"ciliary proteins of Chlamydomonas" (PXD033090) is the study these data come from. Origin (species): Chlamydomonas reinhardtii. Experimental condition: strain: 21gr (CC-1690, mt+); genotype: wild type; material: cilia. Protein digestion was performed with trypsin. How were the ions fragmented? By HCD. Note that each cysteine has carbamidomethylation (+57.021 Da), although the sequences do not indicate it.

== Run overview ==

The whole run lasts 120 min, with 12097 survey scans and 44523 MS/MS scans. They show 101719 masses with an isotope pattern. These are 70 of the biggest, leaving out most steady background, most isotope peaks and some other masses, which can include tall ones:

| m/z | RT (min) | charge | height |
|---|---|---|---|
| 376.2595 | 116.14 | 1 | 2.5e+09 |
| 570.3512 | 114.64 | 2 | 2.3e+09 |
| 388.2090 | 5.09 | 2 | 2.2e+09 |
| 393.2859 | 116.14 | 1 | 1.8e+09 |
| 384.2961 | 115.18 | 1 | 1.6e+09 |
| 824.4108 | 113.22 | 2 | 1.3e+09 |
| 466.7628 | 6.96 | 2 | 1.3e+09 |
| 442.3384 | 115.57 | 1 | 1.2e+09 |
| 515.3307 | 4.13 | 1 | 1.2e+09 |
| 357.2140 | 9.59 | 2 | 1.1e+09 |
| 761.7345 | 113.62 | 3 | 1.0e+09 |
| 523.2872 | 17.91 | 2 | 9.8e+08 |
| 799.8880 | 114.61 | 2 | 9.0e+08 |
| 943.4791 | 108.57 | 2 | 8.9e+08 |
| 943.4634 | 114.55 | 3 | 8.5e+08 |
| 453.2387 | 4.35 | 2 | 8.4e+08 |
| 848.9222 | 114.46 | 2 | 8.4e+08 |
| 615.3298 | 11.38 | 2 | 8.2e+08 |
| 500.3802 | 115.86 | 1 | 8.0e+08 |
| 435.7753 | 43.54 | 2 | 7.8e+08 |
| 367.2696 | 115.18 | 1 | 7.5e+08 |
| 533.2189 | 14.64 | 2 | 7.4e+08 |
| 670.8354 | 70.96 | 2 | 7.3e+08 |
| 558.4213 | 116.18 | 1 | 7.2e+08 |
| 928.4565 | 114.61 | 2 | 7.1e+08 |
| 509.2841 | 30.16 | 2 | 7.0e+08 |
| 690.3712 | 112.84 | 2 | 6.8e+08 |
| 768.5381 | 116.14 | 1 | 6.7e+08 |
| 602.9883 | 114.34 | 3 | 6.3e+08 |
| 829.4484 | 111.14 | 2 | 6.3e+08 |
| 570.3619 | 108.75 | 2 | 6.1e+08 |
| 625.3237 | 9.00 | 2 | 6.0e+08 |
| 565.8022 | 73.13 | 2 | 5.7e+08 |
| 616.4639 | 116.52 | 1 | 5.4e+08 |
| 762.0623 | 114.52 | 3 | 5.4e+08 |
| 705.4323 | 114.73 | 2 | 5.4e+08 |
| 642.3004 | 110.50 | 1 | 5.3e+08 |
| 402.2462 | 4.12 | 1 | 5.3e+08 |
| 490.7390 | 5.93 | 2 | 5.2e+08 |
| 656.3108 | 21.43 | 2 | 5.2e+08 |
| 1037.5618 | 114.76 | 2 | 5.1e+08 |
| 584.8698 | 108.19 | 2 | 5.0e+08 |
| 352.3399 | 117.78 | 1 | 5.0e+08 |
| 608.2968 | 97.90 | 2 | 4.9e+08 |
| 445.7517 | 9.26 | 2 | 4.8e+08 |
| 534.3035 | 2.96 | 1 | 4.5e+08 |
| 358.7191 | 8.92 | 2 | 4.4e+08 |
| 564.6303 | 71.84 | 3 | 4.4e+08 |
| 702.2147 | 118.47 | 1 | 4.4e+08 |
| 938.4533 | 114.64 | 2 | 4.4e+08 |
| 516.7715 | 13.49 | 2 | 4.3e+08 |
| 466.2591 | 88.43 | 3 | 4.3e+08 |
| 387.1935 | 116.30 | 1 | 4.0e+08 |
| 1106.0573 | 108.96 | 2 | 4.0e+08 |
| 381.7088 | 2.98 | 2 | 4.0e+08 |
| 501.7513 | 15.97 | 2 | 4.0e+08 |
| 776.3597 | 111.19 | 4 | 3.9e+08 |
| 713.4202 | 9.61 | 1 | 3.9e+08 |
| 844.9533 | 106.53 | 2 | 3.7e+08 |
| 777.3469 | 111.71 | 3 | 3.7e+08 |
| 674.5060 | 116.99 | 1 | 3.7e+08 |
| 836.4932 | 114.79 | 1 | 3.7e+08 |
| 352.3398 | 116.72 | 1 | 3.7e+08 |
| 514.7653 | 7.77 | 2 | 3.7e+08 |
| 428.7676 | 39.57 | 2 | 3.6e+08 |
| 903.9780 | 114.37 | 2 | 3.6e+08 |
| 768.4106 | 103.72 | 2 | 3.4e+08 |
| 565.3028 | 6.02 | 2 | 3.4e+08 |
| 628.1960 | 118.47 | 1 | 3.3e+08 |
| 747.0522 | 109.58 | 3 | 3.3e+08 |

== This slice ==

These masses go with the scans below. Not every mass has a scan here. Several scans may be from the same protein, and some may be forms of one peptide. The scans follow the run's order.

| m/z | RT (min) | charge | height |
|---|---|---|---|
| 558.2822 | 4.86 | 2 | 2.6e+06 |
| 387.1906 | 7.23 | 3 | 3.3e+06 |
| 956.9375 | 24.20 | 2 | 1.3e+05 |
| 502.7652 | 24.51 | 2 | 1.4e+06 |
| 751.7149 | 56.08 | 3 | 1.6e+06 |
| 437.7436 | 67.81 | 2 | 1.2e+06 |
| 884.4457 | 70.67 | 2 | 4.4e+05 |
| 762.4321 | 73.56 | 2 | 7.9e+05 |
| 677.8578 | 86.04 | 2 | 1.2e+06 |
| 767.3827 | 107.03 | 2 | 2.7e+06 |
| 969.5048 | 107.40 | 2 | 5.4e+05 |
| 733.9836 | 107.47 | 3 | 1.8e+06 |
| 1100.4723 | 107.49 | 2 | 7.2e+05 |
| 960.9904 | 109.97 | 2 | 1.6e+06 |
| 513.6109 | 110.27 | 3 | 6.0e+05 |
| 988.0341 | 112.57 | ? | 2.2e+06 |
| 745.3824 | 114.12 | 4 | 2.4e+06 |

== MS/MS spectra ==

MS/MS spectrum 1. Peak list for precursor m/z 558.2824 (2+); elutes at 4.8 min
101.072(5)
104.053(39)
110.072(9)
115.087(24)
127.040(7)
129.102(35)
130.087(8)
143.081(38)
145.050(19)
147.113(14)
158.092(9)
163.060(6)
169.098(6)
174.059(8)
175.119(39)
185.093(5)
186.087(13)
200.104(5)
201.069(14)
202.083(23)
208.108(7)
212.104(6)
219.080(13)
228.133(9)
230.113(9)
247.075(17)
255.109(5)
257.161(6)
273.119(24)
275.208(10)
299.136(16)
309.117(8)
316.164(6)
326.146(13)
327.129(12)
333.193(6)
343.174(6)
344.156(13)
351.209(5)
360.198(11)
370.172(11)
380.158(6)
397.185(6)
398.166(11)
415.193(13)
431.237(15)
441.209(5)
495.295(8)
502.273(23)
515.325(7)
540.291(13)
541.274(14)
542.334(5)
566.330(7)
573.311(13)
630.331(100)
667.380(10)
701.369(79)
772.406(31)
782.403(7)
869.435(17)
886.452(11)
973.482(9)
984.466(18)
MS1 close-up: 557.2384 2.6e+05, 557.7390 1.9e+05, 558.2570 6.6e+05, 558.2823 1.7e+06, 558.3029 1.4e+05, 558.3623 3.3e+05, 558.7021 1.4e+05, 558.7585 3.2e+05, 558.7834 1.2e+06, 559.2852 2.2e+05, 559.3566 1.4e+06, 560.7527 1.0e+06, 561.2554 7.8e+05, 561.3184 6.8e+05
Matched peaks:
y1	175.119
y3	360.198
y4	431.237
y5	502.273
y6	573.311
y7	630.331
y8	701.369
y9	772.406
y10	886.452
y11	973.482
b2	143.081
b3	230.113
b4	344.156
b5	415.193
y1-NH3	158.092
y3-NH3	343.174
b3-H2O	212.104
b4-H2O	326.146
b4-NH3	327.129
b5-H2O	397.185
b5-NH3	398.166
a2	115.087
a4	316.164
internal NA	186.087
internal AAG	200.104
internal SN	202.083
internal ASN-H2O	255.109
internal ASN	273.119
Imm-Q	101.072
Leading candidate: AASNAAGAAAGQR
Estimated confidence: 0.99
Other possibilities: none found
Protein: Uncharacterized protein (CHLRE_16g669750v5, A0A2K3CUA6)

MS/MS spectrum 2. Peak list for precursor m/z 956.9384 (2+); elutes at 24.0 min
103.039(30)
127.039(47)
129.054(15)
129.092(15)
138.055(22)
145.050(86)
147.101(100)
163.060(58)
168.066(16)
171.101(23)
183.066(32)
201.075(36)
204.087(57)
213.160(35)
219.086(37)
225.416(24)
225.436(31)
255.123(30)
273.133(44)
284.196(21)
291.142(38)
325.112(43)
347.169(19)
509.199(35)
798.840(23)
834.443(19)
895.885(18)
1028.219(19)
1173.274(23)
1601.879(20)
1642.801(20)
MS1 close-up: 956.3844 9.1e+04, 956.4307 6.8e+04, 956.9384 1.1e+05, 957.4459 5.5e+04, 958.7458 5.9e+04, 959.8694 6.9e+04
Matched peaks: nothing assigned
Leading candidate: no confident match

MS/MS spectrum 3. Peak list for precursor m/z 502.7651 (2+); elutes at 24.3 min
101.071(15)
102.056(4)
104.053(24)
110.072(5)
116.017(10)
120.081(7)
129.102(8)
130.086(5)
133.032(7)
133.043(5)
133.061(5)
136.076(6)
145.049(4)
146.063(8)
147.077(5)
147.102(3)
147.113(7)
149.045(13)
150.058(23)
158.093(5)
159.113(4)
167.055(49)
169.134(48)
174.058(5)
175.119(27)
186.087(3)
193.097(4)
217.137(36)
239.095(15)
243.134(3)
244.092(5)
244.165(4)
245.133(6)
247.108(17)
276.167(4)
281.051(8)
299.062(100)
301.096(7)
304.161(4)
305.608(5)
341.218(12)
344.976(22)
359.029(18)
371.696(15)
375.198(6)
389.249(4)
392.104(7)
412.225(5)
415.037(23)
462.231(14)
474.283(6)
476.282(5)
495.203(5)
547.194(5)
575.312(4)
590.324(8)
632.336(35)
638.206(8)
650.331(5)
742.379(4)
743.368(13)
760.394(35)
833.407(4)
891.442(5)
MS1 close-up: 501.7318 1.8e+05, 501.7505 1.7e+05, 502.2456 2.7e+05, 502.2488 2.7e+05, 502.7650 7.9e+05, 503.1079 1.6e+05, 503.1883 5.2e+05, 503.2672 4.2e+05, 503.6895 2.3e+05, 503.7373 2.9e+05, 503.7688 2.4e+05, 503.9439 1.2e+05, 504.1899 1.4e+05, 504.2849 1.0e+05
Matched peaks:
y1	175.119
y2	304.161
y3	375.198
y4	462.231
y5	575.312
y6	632.336
y7	760.394
y8	891.442
b2	245.133
y1-NH3	158.093
y7-H2O	742.379
y7-NH3	743.368
y7-H2O^2+	371.696
a2	217.137
Imm-Q	101.071
Imm-E	102.056
Imm-M	104.053
Leading candidate: LMQGLSAER
Estimated confidence: 0.99
Other possibilities: none found
Protein: PhoD-like phosphatase domain-containing protein (CHLRE_01g045150v5, A0A2K3E7N7)

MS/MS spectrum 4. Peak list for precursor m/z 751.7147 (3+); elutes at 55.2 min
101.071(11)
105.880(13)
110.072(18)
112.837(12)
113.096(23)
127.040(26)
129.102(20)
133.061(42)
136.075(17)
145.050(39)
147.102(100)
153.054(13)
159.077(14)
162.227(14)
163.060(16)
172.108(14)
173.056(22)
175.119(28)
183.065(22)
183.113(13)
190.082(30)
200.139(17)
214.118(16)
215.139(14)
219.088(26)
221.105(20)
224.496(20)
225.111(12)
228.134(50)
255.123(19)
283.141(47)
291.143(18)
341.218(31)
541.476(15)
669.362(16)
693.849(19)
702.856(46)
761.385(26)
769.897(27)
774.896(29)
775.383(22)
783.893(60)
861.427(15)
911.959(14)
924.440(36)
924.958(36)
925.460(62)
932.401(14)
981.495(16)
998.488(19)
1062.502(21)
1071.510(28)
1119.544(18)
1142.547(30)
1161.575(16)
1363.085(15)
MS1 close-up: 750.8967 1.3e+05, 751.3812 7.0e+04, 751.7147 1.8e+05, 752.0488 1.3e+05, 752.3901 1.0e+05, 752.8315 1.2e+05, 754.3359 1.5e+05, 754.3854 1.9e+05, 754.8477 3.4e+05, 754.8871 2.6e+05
Matched peaks: nothing assigned
Leading candidate: no confident match

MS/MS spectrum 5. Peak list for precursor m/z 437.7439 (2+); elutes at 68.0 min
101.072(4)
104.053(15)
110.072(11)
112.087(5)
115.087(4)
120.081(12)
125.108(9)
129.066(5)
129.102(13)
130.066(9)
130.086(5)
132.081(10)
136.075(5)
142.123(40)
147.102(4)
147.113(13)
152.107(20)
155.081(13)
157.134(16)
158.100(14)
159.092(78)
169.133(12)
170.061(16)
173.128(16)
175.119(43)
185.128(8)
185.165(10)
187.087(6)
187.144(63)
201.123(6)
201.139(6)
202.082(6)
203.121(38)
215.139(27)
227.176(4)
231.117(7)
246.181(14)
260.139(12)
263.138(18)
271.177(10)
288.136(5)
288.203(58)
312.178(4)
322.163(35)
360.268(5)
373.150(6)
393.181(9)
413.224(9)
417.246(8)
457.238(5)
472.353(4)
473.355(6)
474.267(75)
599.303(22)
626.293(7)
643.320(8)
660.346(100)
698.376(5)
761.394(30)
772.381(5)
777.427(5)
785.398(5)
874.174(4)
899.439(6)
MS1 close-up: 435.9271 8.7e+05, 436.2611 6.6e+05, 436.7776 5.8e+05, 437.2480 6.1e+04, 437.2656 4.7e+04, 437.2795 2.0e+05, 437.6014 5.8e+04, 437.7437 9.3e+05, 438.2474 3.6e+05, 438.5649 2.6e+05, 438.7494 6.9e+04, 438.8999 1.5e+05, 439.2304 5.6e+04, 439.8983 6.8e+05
Matched peaks:
y1	175.119
y2	288.203
y3	417.246
y4	474.267
y5	660.346
y6	761.394
b2	215.139
y2-NH3	271.177
y4-NH3	457.238
y5-NH3	643.320
y5-NH3^2+	322.163
a2	187.144
internal TW-CO	260.139
internal TW	288.136
internal WGE	373.150
Imm-R-NH3	112.087
Imm-W	159.092
Leading candidate: LTWGELR
Estimated confidence: 0.99
Other possibilities: none found
Protein: PhoD-like phosphatase domain-containing protein (CHLRE_01g045150v5, A0A2K3E7N7)

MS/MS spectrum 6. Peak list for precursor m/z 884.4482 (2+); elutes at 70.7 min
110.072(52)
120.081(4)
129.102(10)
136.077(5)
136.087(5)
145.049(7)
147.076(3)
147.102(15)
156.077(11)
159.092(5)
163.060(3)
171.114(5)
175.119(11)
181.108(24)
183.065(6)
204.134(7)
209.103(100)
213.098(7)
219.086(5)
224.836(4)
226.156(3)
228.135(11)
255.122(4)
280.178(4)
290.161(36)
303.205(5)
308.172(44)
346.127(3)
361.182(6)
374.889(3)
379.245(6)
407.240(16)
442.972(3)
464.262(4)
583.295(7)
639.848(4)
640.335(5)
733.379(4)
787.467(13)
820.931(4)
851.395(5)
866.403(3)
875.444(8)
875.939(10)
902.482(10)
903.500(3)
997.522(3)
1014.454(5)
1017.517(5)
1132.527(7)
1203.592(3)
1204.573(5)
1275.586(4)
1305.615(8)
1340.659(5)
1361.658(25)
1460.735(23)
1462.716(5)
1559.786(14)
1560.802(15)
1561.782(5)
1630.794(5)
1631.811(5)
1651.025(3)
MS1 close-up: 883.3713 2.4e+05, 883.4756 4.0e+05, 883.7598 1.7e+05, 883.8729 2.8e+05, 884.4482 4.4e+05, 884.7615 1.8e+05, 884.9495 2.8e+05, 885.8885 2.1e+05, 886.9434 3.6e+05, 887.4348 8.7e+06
Matched peaks:
y1	175.119
y3	361.182
y7	787.467
y8	902.482
y9	1017.517
y11	1203.592
y13	1361.658
y14	1460.735
y15	1559.786
b2	209.103
b3	308.172
b4	407.240
b5	464.262
b9	866.403
b3-H2O	290.161
a2	181.108
a3	280.178
a4	379.245
prec-H2O^2+	875.444
prec-NH3^2+	875.939
internal AV	171.114
Imm-H	110.072
y15 M+1	1560.802
Leading candidate: HAVVGTADDDTLLVGER
Estimated confidence: 0.99
Other possibilities: none found
Protein: PhoD-like phosphatase domain-containing protein (CHLRE_01g045150v5, A0A2K3E7N7)

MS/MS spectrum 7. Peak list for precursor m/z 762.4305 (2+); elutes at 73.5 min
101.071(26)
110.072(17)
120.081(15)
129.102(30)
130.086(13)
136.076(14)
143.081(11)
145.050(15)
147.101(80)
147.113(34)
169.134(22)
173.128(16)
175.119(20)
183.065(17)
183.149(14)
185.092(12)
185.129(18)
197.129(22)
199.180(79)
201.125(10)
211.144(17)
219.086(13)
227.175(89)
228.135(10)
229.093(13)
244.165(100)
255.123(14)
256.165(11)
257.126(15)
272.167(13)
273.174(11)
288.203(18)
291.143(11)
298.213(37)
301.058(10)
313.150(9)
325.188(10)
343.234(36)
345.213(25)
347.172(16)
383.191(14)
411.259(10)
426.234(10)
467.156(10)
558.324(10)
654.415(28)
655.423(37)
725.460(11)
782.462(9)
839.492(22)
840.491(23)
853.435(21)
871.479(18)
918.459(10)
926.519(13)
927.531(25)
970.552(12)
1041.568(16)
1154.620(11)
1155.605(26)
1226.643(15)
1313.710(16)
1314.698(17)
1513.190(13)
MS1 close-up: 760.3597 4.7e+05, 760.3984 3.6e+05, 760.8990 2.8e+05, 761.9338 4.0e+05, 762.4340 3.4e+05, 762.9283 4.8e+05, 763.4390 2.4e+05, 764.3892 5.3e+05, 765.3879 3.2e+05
Matched peaks:
y1	147.113
y2	244.165
y3	345.213
y6	654.415
y7	725.460
y8	782.462
y9	839.492
y10	926.519
y11	1041.568
y12	1155.605
y13	1226.643
b2	227.175
b3	298.213
y1-H2O	129.102
y1-NH3	130.086
a2	199.180
internal LAA	256.165
internal AAN	257.126
internal GAPV	325.188
internal PVLT	411.259
y9 M+1	840.491
Leading candidate: LLAANN[Deamidated]SGGAPVLTPK
Estimated confidence: 0.90
Other possibilities: LLAAN[Deamidated]NSGGAPVLTPK (confidence 0.05)
Protein: PhoD-like phosphatase domain-containing protein (CHLRE_01g045150v5, A0A2K3E7N7)

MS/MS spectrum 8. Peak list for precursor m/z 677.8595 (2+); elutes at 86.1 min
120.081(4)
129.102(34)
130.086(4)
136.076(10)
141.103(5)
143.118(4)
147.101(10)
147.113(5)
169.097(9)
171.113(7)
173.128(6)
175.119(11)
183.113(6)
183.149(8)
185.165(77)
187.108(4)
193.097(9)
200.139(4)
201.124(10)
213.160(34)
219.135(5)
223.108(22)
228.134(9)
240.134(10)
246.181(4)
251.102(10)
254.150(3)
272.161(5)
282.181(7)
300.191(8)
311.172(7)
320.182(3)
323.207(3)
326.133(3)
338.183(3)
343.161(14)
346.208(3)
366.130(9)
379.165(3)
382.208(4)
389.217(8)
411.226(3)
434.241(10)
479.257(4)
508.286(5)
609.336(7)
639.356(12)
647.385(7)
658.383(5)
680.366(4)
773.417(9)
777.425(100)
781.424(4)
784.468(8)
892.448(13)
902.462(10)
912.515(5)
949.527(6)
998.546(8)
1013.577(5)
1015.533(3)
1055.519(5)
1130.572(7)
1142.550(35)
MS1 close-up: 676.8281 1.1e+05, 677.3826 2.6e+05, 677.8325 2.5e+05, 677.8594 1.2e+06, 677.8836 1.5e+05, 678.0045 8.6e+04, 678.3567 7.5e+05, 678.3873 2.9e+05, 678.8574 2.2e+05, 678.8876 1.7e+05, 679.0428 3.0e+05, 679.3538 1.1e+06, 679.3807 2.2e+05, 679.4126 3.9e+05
Matched peaks:
y1	175.119
y2	338.183
y4	508.286
y5	609.336
y6	680.366
y7	777.425
y7^2+	389.217
y8	892.448
y9	1055.519
y10	1142.550
b2	213.160
b3	300.191
y3-NH3	434.241
b3-H2O	282.181
a2	185.165
internal PA-CO	141.103
internal GI-CO	143.118
internal PA	169.097
internal GI	171.113
internal VS	187.108
internal SY-CO	223.108
internal SY	251.102
internal TGI-H2O	254.150
internal TGI	272.161
internal SYD	366.130
Imm-Y	136.076
Leading candidate: LVSYDPATGIYR
Estimated confidence: 0.90
Other possibilities: none found
Protein: PhoD-like phosphatase domain-containing protein (CHLRE_01g045150v5, A0A2K3E7N7)

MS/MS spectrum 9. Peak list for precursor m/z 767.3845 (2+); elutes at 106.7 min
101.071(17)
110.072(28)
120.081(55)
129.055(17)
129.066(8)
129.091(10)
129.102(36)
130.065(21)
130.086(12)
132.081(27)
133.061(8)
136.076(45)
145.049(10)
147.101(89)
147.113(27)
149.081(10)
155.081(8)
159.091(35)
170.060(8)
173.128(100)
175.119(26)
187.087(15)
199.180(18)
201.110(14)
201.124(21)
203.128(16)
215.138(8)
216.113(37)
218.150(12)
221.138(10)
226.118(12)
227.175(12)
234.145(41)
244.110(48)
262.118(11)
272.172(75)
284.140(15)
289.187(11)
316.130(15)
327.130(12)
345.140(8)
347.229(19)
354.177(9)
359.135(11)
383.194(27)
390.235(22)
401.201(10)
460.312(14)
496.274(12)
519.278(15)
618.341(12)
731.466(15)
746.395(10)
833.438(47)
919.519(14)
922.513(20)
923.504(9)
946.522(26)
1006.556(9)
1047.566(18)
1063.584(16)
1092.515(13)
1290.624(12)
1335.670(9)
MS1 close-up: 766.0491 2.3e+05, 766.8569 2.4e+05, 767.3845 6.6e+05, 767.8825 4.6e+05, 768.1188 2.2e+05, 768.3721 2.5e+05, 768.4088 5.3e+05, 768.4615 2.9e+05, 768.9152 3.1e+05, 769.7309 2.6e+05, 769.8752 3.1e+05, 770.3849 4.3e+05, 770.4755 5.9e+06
Matched peaks:
y1	147.113
y2	218.150
y3	289.187
y4	390.235
y5	519.278
y6	618.341
y8	833.438
y9	946.522
y10	1047.566
b2	244.110
b3	359.135
y1-H2O	129.102
y1-NH3	130.086
y2-NH3	201.124
a2	216.113
internal DQT-H2O	327.130
internal DQT	345.140
internal VETA	401.201
Imm-Q	101.071
Imm-W	159.091
Leading candidate: GWDQTLSQVETAAK
Estimated confidence: 0.98
Other possibilities: none found
Protein: PhoD-like phosphatase domain-containing protein (CHLRE_01g045150v5, A0A2K3E7N7)

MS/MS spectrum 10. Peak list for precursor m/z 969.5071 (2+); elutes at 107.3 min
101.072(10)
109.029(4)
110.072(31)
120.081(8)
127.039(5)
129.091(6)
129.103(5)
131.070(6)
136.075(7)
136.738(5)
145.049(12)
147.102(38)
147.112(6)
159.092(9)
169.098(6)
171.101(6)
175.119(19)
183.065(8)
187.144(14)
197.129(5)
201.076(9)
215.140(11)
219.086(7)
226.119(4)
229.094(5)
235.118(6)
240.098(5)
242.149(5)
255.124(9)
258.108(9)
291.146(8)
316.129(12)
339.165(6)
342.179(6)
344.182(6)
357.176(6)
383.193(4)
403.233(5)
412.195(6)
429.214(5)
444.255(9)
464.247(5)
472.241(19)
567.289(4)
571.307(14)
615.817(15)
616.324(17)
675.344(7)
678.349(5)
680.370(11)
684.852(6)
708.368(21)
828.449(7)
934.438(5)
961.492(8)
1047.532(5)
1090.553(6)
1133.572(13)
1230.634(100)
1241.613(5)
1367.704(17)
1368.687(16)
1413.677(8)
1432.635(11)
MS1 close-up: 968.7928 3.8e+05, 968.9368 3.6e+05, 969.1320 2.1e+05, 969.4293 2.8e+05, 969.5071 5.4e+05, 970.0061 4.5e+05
Matched peaks:
y1	175.119
y3	403.233
y9	1133.572
y9^2+	567.289
y10	1230.634
y10^2+	615.817
y11	1367.704
b2	215.140
b3	344.182
b4	472.241
b5	571.307
b6	708.368
y11-H2O^2+	675.344
b2-H2O	197.129
a2	187.144
a6	680.370
internal HP	235.118
internal EQ-H2O	240.098
internal EQ	258.108
internal EQV-H2O	339.165
internal EQV	357.176
Imm-Q	101.072
Imm-H	110.072
Imm-Y	136.075
y10^2+ M+1	616.324
Leading candidate: TIEQVHPPELYVEVER
Estimated confidence: 0.99
Other possibilities: none found
Protein: PhoD-like phosphatase domain-containing protein (CHLRE_01g045150v5, A0A2K3E7N7)

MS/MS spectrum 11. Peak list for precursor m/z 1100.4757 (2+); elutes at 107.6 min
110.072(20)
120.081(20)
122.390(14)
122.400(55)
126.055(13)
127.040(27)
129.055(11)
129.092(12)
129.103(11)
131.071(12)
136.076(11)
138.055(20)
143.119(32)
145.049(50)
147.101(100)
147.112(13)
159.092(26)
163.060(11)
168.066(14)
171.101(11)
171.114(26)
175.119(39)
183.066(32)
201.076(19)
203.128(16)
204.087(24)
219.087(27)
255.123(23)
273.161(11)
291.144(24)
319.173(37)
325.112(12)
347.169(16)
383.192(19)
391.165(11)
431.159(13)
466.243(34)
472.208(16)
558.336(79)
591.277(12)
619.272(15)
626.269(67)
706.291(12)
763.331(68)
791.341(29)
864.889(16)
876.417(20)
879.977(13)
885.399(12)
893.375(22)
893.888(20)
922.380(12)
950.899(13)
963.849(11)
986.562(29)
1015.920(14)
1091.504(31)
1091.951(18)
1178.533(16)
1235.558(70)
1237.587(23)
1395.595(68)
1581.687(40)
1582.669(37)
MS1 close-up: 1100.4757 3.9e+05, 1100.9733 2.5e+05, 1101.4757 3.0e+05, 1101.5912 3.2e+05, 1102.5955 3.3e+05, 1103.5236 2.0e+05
Matched peaks:
y1	175.119
y3	319.173
y4	466.243
y5	626.269
y6	763.331
y7	876.417
y9	1091.504
y10	1178.533
y11	1235.558
y12	1395.595
y13	1581.687
y13^2+	791.341
y15^2+	893.375
y16^2+	950.899
b2	171.114
b5	472.208
b6	619.272
a2	143.119
a6	591.277
prec-NH3^2+	1091.951
Imm-H	110.072
Imm-F	120.081
Imm-W	159.092
Leading candidate: AVEDGFWCGSSQLHCFGSR
Estimated confidence: 0.99
Other possibilities: none found
Protein: PhoD-like phosphatase domain-containing protein (CHLRE_01g045150v5, A0A2K3E7N7)

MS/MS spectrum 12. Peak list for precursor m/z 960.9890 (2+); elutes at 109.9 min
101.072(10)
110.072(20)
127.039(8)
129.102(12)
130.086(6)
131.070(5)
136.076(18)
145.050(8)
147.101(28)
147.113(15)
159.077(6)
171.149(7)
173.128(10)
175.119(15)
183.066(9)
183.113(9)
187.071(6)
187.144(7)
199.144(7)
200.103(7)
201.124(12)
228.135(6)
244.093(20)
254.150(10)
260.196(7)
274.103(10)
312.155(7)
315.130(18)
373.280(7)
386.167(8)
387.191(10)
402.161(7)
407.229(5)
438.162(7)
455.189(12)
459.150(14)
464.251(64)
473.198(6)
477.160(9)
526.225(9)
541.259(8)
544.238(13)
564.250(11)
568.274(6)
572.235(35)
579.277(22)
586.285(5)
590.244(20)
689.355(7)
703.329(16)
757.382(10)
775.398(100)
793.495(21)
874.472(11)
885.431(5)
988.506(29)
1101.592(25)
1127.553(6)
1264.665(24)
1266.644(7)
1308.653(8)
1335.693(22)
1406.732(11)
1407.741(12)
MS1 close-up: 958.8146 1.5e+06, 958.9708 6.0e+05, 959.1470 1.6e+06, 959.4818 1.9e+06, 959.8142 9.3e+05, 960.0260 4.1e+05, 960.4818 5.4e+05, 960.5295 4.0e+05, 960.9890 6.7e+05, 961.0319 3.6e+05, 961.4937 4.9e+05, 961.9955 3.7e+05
Matched peaks: nothing assigned
Leading candidate: unidentified

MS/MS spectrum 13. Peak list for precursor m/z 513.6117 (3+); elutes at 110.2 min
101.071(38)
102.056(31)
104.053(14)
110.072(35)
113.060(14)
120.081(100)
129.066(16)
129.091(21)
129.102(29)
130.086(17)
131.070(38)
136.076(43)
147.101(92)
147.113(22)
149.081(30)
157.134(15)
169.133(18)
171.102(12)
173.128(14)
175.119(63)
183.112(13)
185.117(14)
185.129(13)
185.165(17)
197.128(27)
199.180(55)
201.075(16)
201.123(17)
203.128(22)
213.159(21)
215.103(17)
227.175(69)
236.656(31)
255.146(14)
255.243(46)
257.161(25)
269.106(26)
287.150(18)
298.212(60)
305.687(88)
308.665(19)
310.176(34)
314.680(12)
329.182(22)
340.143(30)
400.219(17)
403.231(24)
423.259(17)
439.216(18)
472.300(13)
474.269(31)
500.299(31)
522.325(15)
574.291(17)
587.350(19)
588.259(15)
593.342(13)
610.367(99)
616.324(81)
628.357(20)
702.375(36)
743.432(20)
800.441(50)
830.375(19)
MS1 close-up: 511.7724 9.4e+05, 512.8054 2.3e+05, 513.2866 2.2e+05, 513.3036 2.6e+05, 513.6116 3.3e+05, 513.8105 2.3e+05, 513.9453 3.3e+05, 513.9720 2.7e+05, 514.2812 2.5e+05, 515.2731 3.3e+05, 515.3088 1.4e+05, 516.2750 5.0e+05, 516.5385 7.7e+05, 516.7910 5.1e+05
Matched peaks:
y1	175.119
y4^2+	257.161
y5	610.367
y5^2+	305.687
b2	269.106
b3	340.143
b5	588.259
y5-NH3	593.342
Imm-Q	101.071
Imm-E	102.056
Imm-M	104.053
Imm-H	110.072
Imm-F	120.081
Leading candidate: MHAFTLEVPPLQR
Estimated confidence: 0.99
Other possibilities: none found
Protein: PhoD-like phosphatase domain-containing protein (CHLRE_01g045150v5, A0A2K3E7N7)
Probably co-isolated: FRPVQQFIVLYK, 3+, precursor 513.30. Ions: y1 147.113, y2 310.176, y3 423.259, b4 500.299, y4 522.325, b5 628.357

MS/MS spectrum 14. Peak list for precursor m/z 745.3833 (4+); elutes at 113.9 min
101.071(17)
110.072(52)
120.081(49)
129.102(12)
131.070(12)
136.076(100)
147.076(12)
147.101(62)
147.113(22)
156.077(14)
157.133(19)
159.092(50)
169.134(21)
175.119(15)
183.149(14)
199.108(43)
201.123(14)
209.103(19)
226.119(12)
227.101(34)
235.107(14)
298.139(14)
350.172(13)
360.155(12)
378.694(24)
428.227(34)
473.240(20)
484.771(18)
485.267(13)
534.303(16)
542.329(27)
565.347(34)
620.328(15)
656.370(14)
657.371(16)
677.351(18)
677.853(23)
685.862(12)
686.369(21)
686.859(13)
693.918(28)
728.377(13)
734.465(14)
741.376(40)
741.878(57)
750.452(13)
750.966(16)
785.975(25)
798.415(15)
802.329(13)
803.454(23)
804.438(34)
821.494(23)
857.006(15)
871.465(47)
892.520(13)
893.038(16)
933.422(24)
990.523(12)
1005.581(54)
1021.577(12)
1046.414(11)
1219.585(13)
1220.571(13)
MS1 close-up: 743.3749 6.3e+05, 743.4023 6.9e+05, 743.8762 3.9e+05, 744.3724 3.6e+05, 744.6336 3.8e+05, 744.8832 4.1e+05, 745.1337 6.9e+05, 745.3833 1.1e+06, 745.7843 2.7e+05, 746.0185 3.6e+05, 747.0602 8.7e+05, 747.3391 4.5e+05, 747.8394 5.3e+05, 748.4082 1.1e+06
Matched peaks:
y1	147.113
y5	542.329
y9	990.523
y11	1219.585
b2	209.103
b7^2+	378.694
b8^2+	428.227
b9^2+	484.771
b10^2+	534.303
b14^2+	677.351
b15^2+	741.376
y1-H2O	129.102
internal EAP	298.139
Imm-Q	101.071
Imm-H	110.072
Imm-F	120.081
Imm-Y	136.076
b14^2+ M+1	677.853
b15^2+ M+1	741.878
Leading candidate: HAEAPLHVLVGGGDQLYNDSVFN[Deamidated]GPQLK selected as M+2
Estimated confidence: 0.60
Other possibilities: HAEAPLHVLVGGGDQLYN[Deamidated]DSVFNGPQLK selected as M+2 (confidence 0.15); HAEAPLHVLVGGGDQLYNDSVFNGPQLK selected as M+3 (confidence 0.15)
Protein: PhoD-like phosphatase domain-containing protein (CHLRE_01g045150v5, A0A2K3E7N7)

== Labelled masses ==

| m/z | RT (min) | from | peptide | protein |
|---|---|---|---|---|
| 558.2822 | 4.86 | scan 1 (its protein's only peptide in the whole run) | AASNAAGAAAGQR | Uncharacterized protein (A0A2K3CUA6) (rests on one peptide) |
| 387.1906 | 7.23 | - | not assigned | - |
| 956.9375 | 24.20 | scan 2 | not assigned | - |
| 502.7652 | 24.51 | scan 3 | LMQGLSAER | PhoD-like phosphatase domain-containing protein (A0A2K3E7N7) |
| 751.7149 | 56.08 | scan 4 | not assigned | - |
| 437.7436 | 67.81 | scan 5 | LTWGELR | PhoD-like phosphatase domain-containing protein (A0A2K3E7N7) |
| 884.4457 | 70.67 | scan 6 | HAVVGTADDDTLLVGER | PhoD-like phosphatase domain-containing protein (A0A2K3E7N7) |
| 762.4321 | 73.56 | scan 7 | LLAANN[Deamidated]SGGAPVLTPK (site uncertain) | PhoD-like phosphatase domain-containing protein (A0A2K3E7N7) |
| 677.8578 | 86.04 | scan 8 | LVSYDPATGIYR | PhoD-like phosphatase domain-containing protein (A0A2K3E7N7) |
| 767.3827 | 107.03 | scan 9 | GWDQTLSQVETAAK | PhoD-like phosphatase domain-containing protein (A0A2K3E7N7) |
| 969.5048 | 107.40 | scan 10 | TIEQVHPPELYVEVER | PhoD-like phosphatase domain-containing protein (A0A2K3E7N7) |
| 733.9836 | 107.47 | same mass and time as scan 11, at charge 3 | AVEDGFWCGSSQLHCFGSR | PhoD-like phosphatase domain-containing protein (A0A2K3E7N7) |
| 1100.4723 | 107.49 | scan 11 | AVEDGFWCGSSQLHCFGSR | PhoD-like phosphatase domain-containing protein (A0A2K3E7N7) |
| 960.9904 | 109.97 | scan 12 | not assigned | - |
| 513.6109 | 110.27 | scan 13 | MHAFTLEVPPLQR | PhoD-like phosphatase domain-containing protein (A0A2K3E7N7) |
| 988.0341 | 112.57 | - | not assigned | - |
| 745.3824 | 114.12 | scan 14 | HAEAPLHVLVGGGDQLYNDSVFN[Deamidated]GPQLK selected as M+2 (uncertain) | PhoD-like phosphatase domain-containing protein (A0A2K3E7N7) |

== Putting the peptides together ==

- Scans 3, 5, 6, 7, 8, 9, 10, 11, 13 and 14: 10 peptides of PhoD-like phosphatase domain-containing protein (CHLRE_01g045150v5, A0A2K3E7N7). These scans cover residues 40-51, 66-88, 188-229, 317-335, 348-363, 452-460, 555-571 and 622-634 of its 634 residues.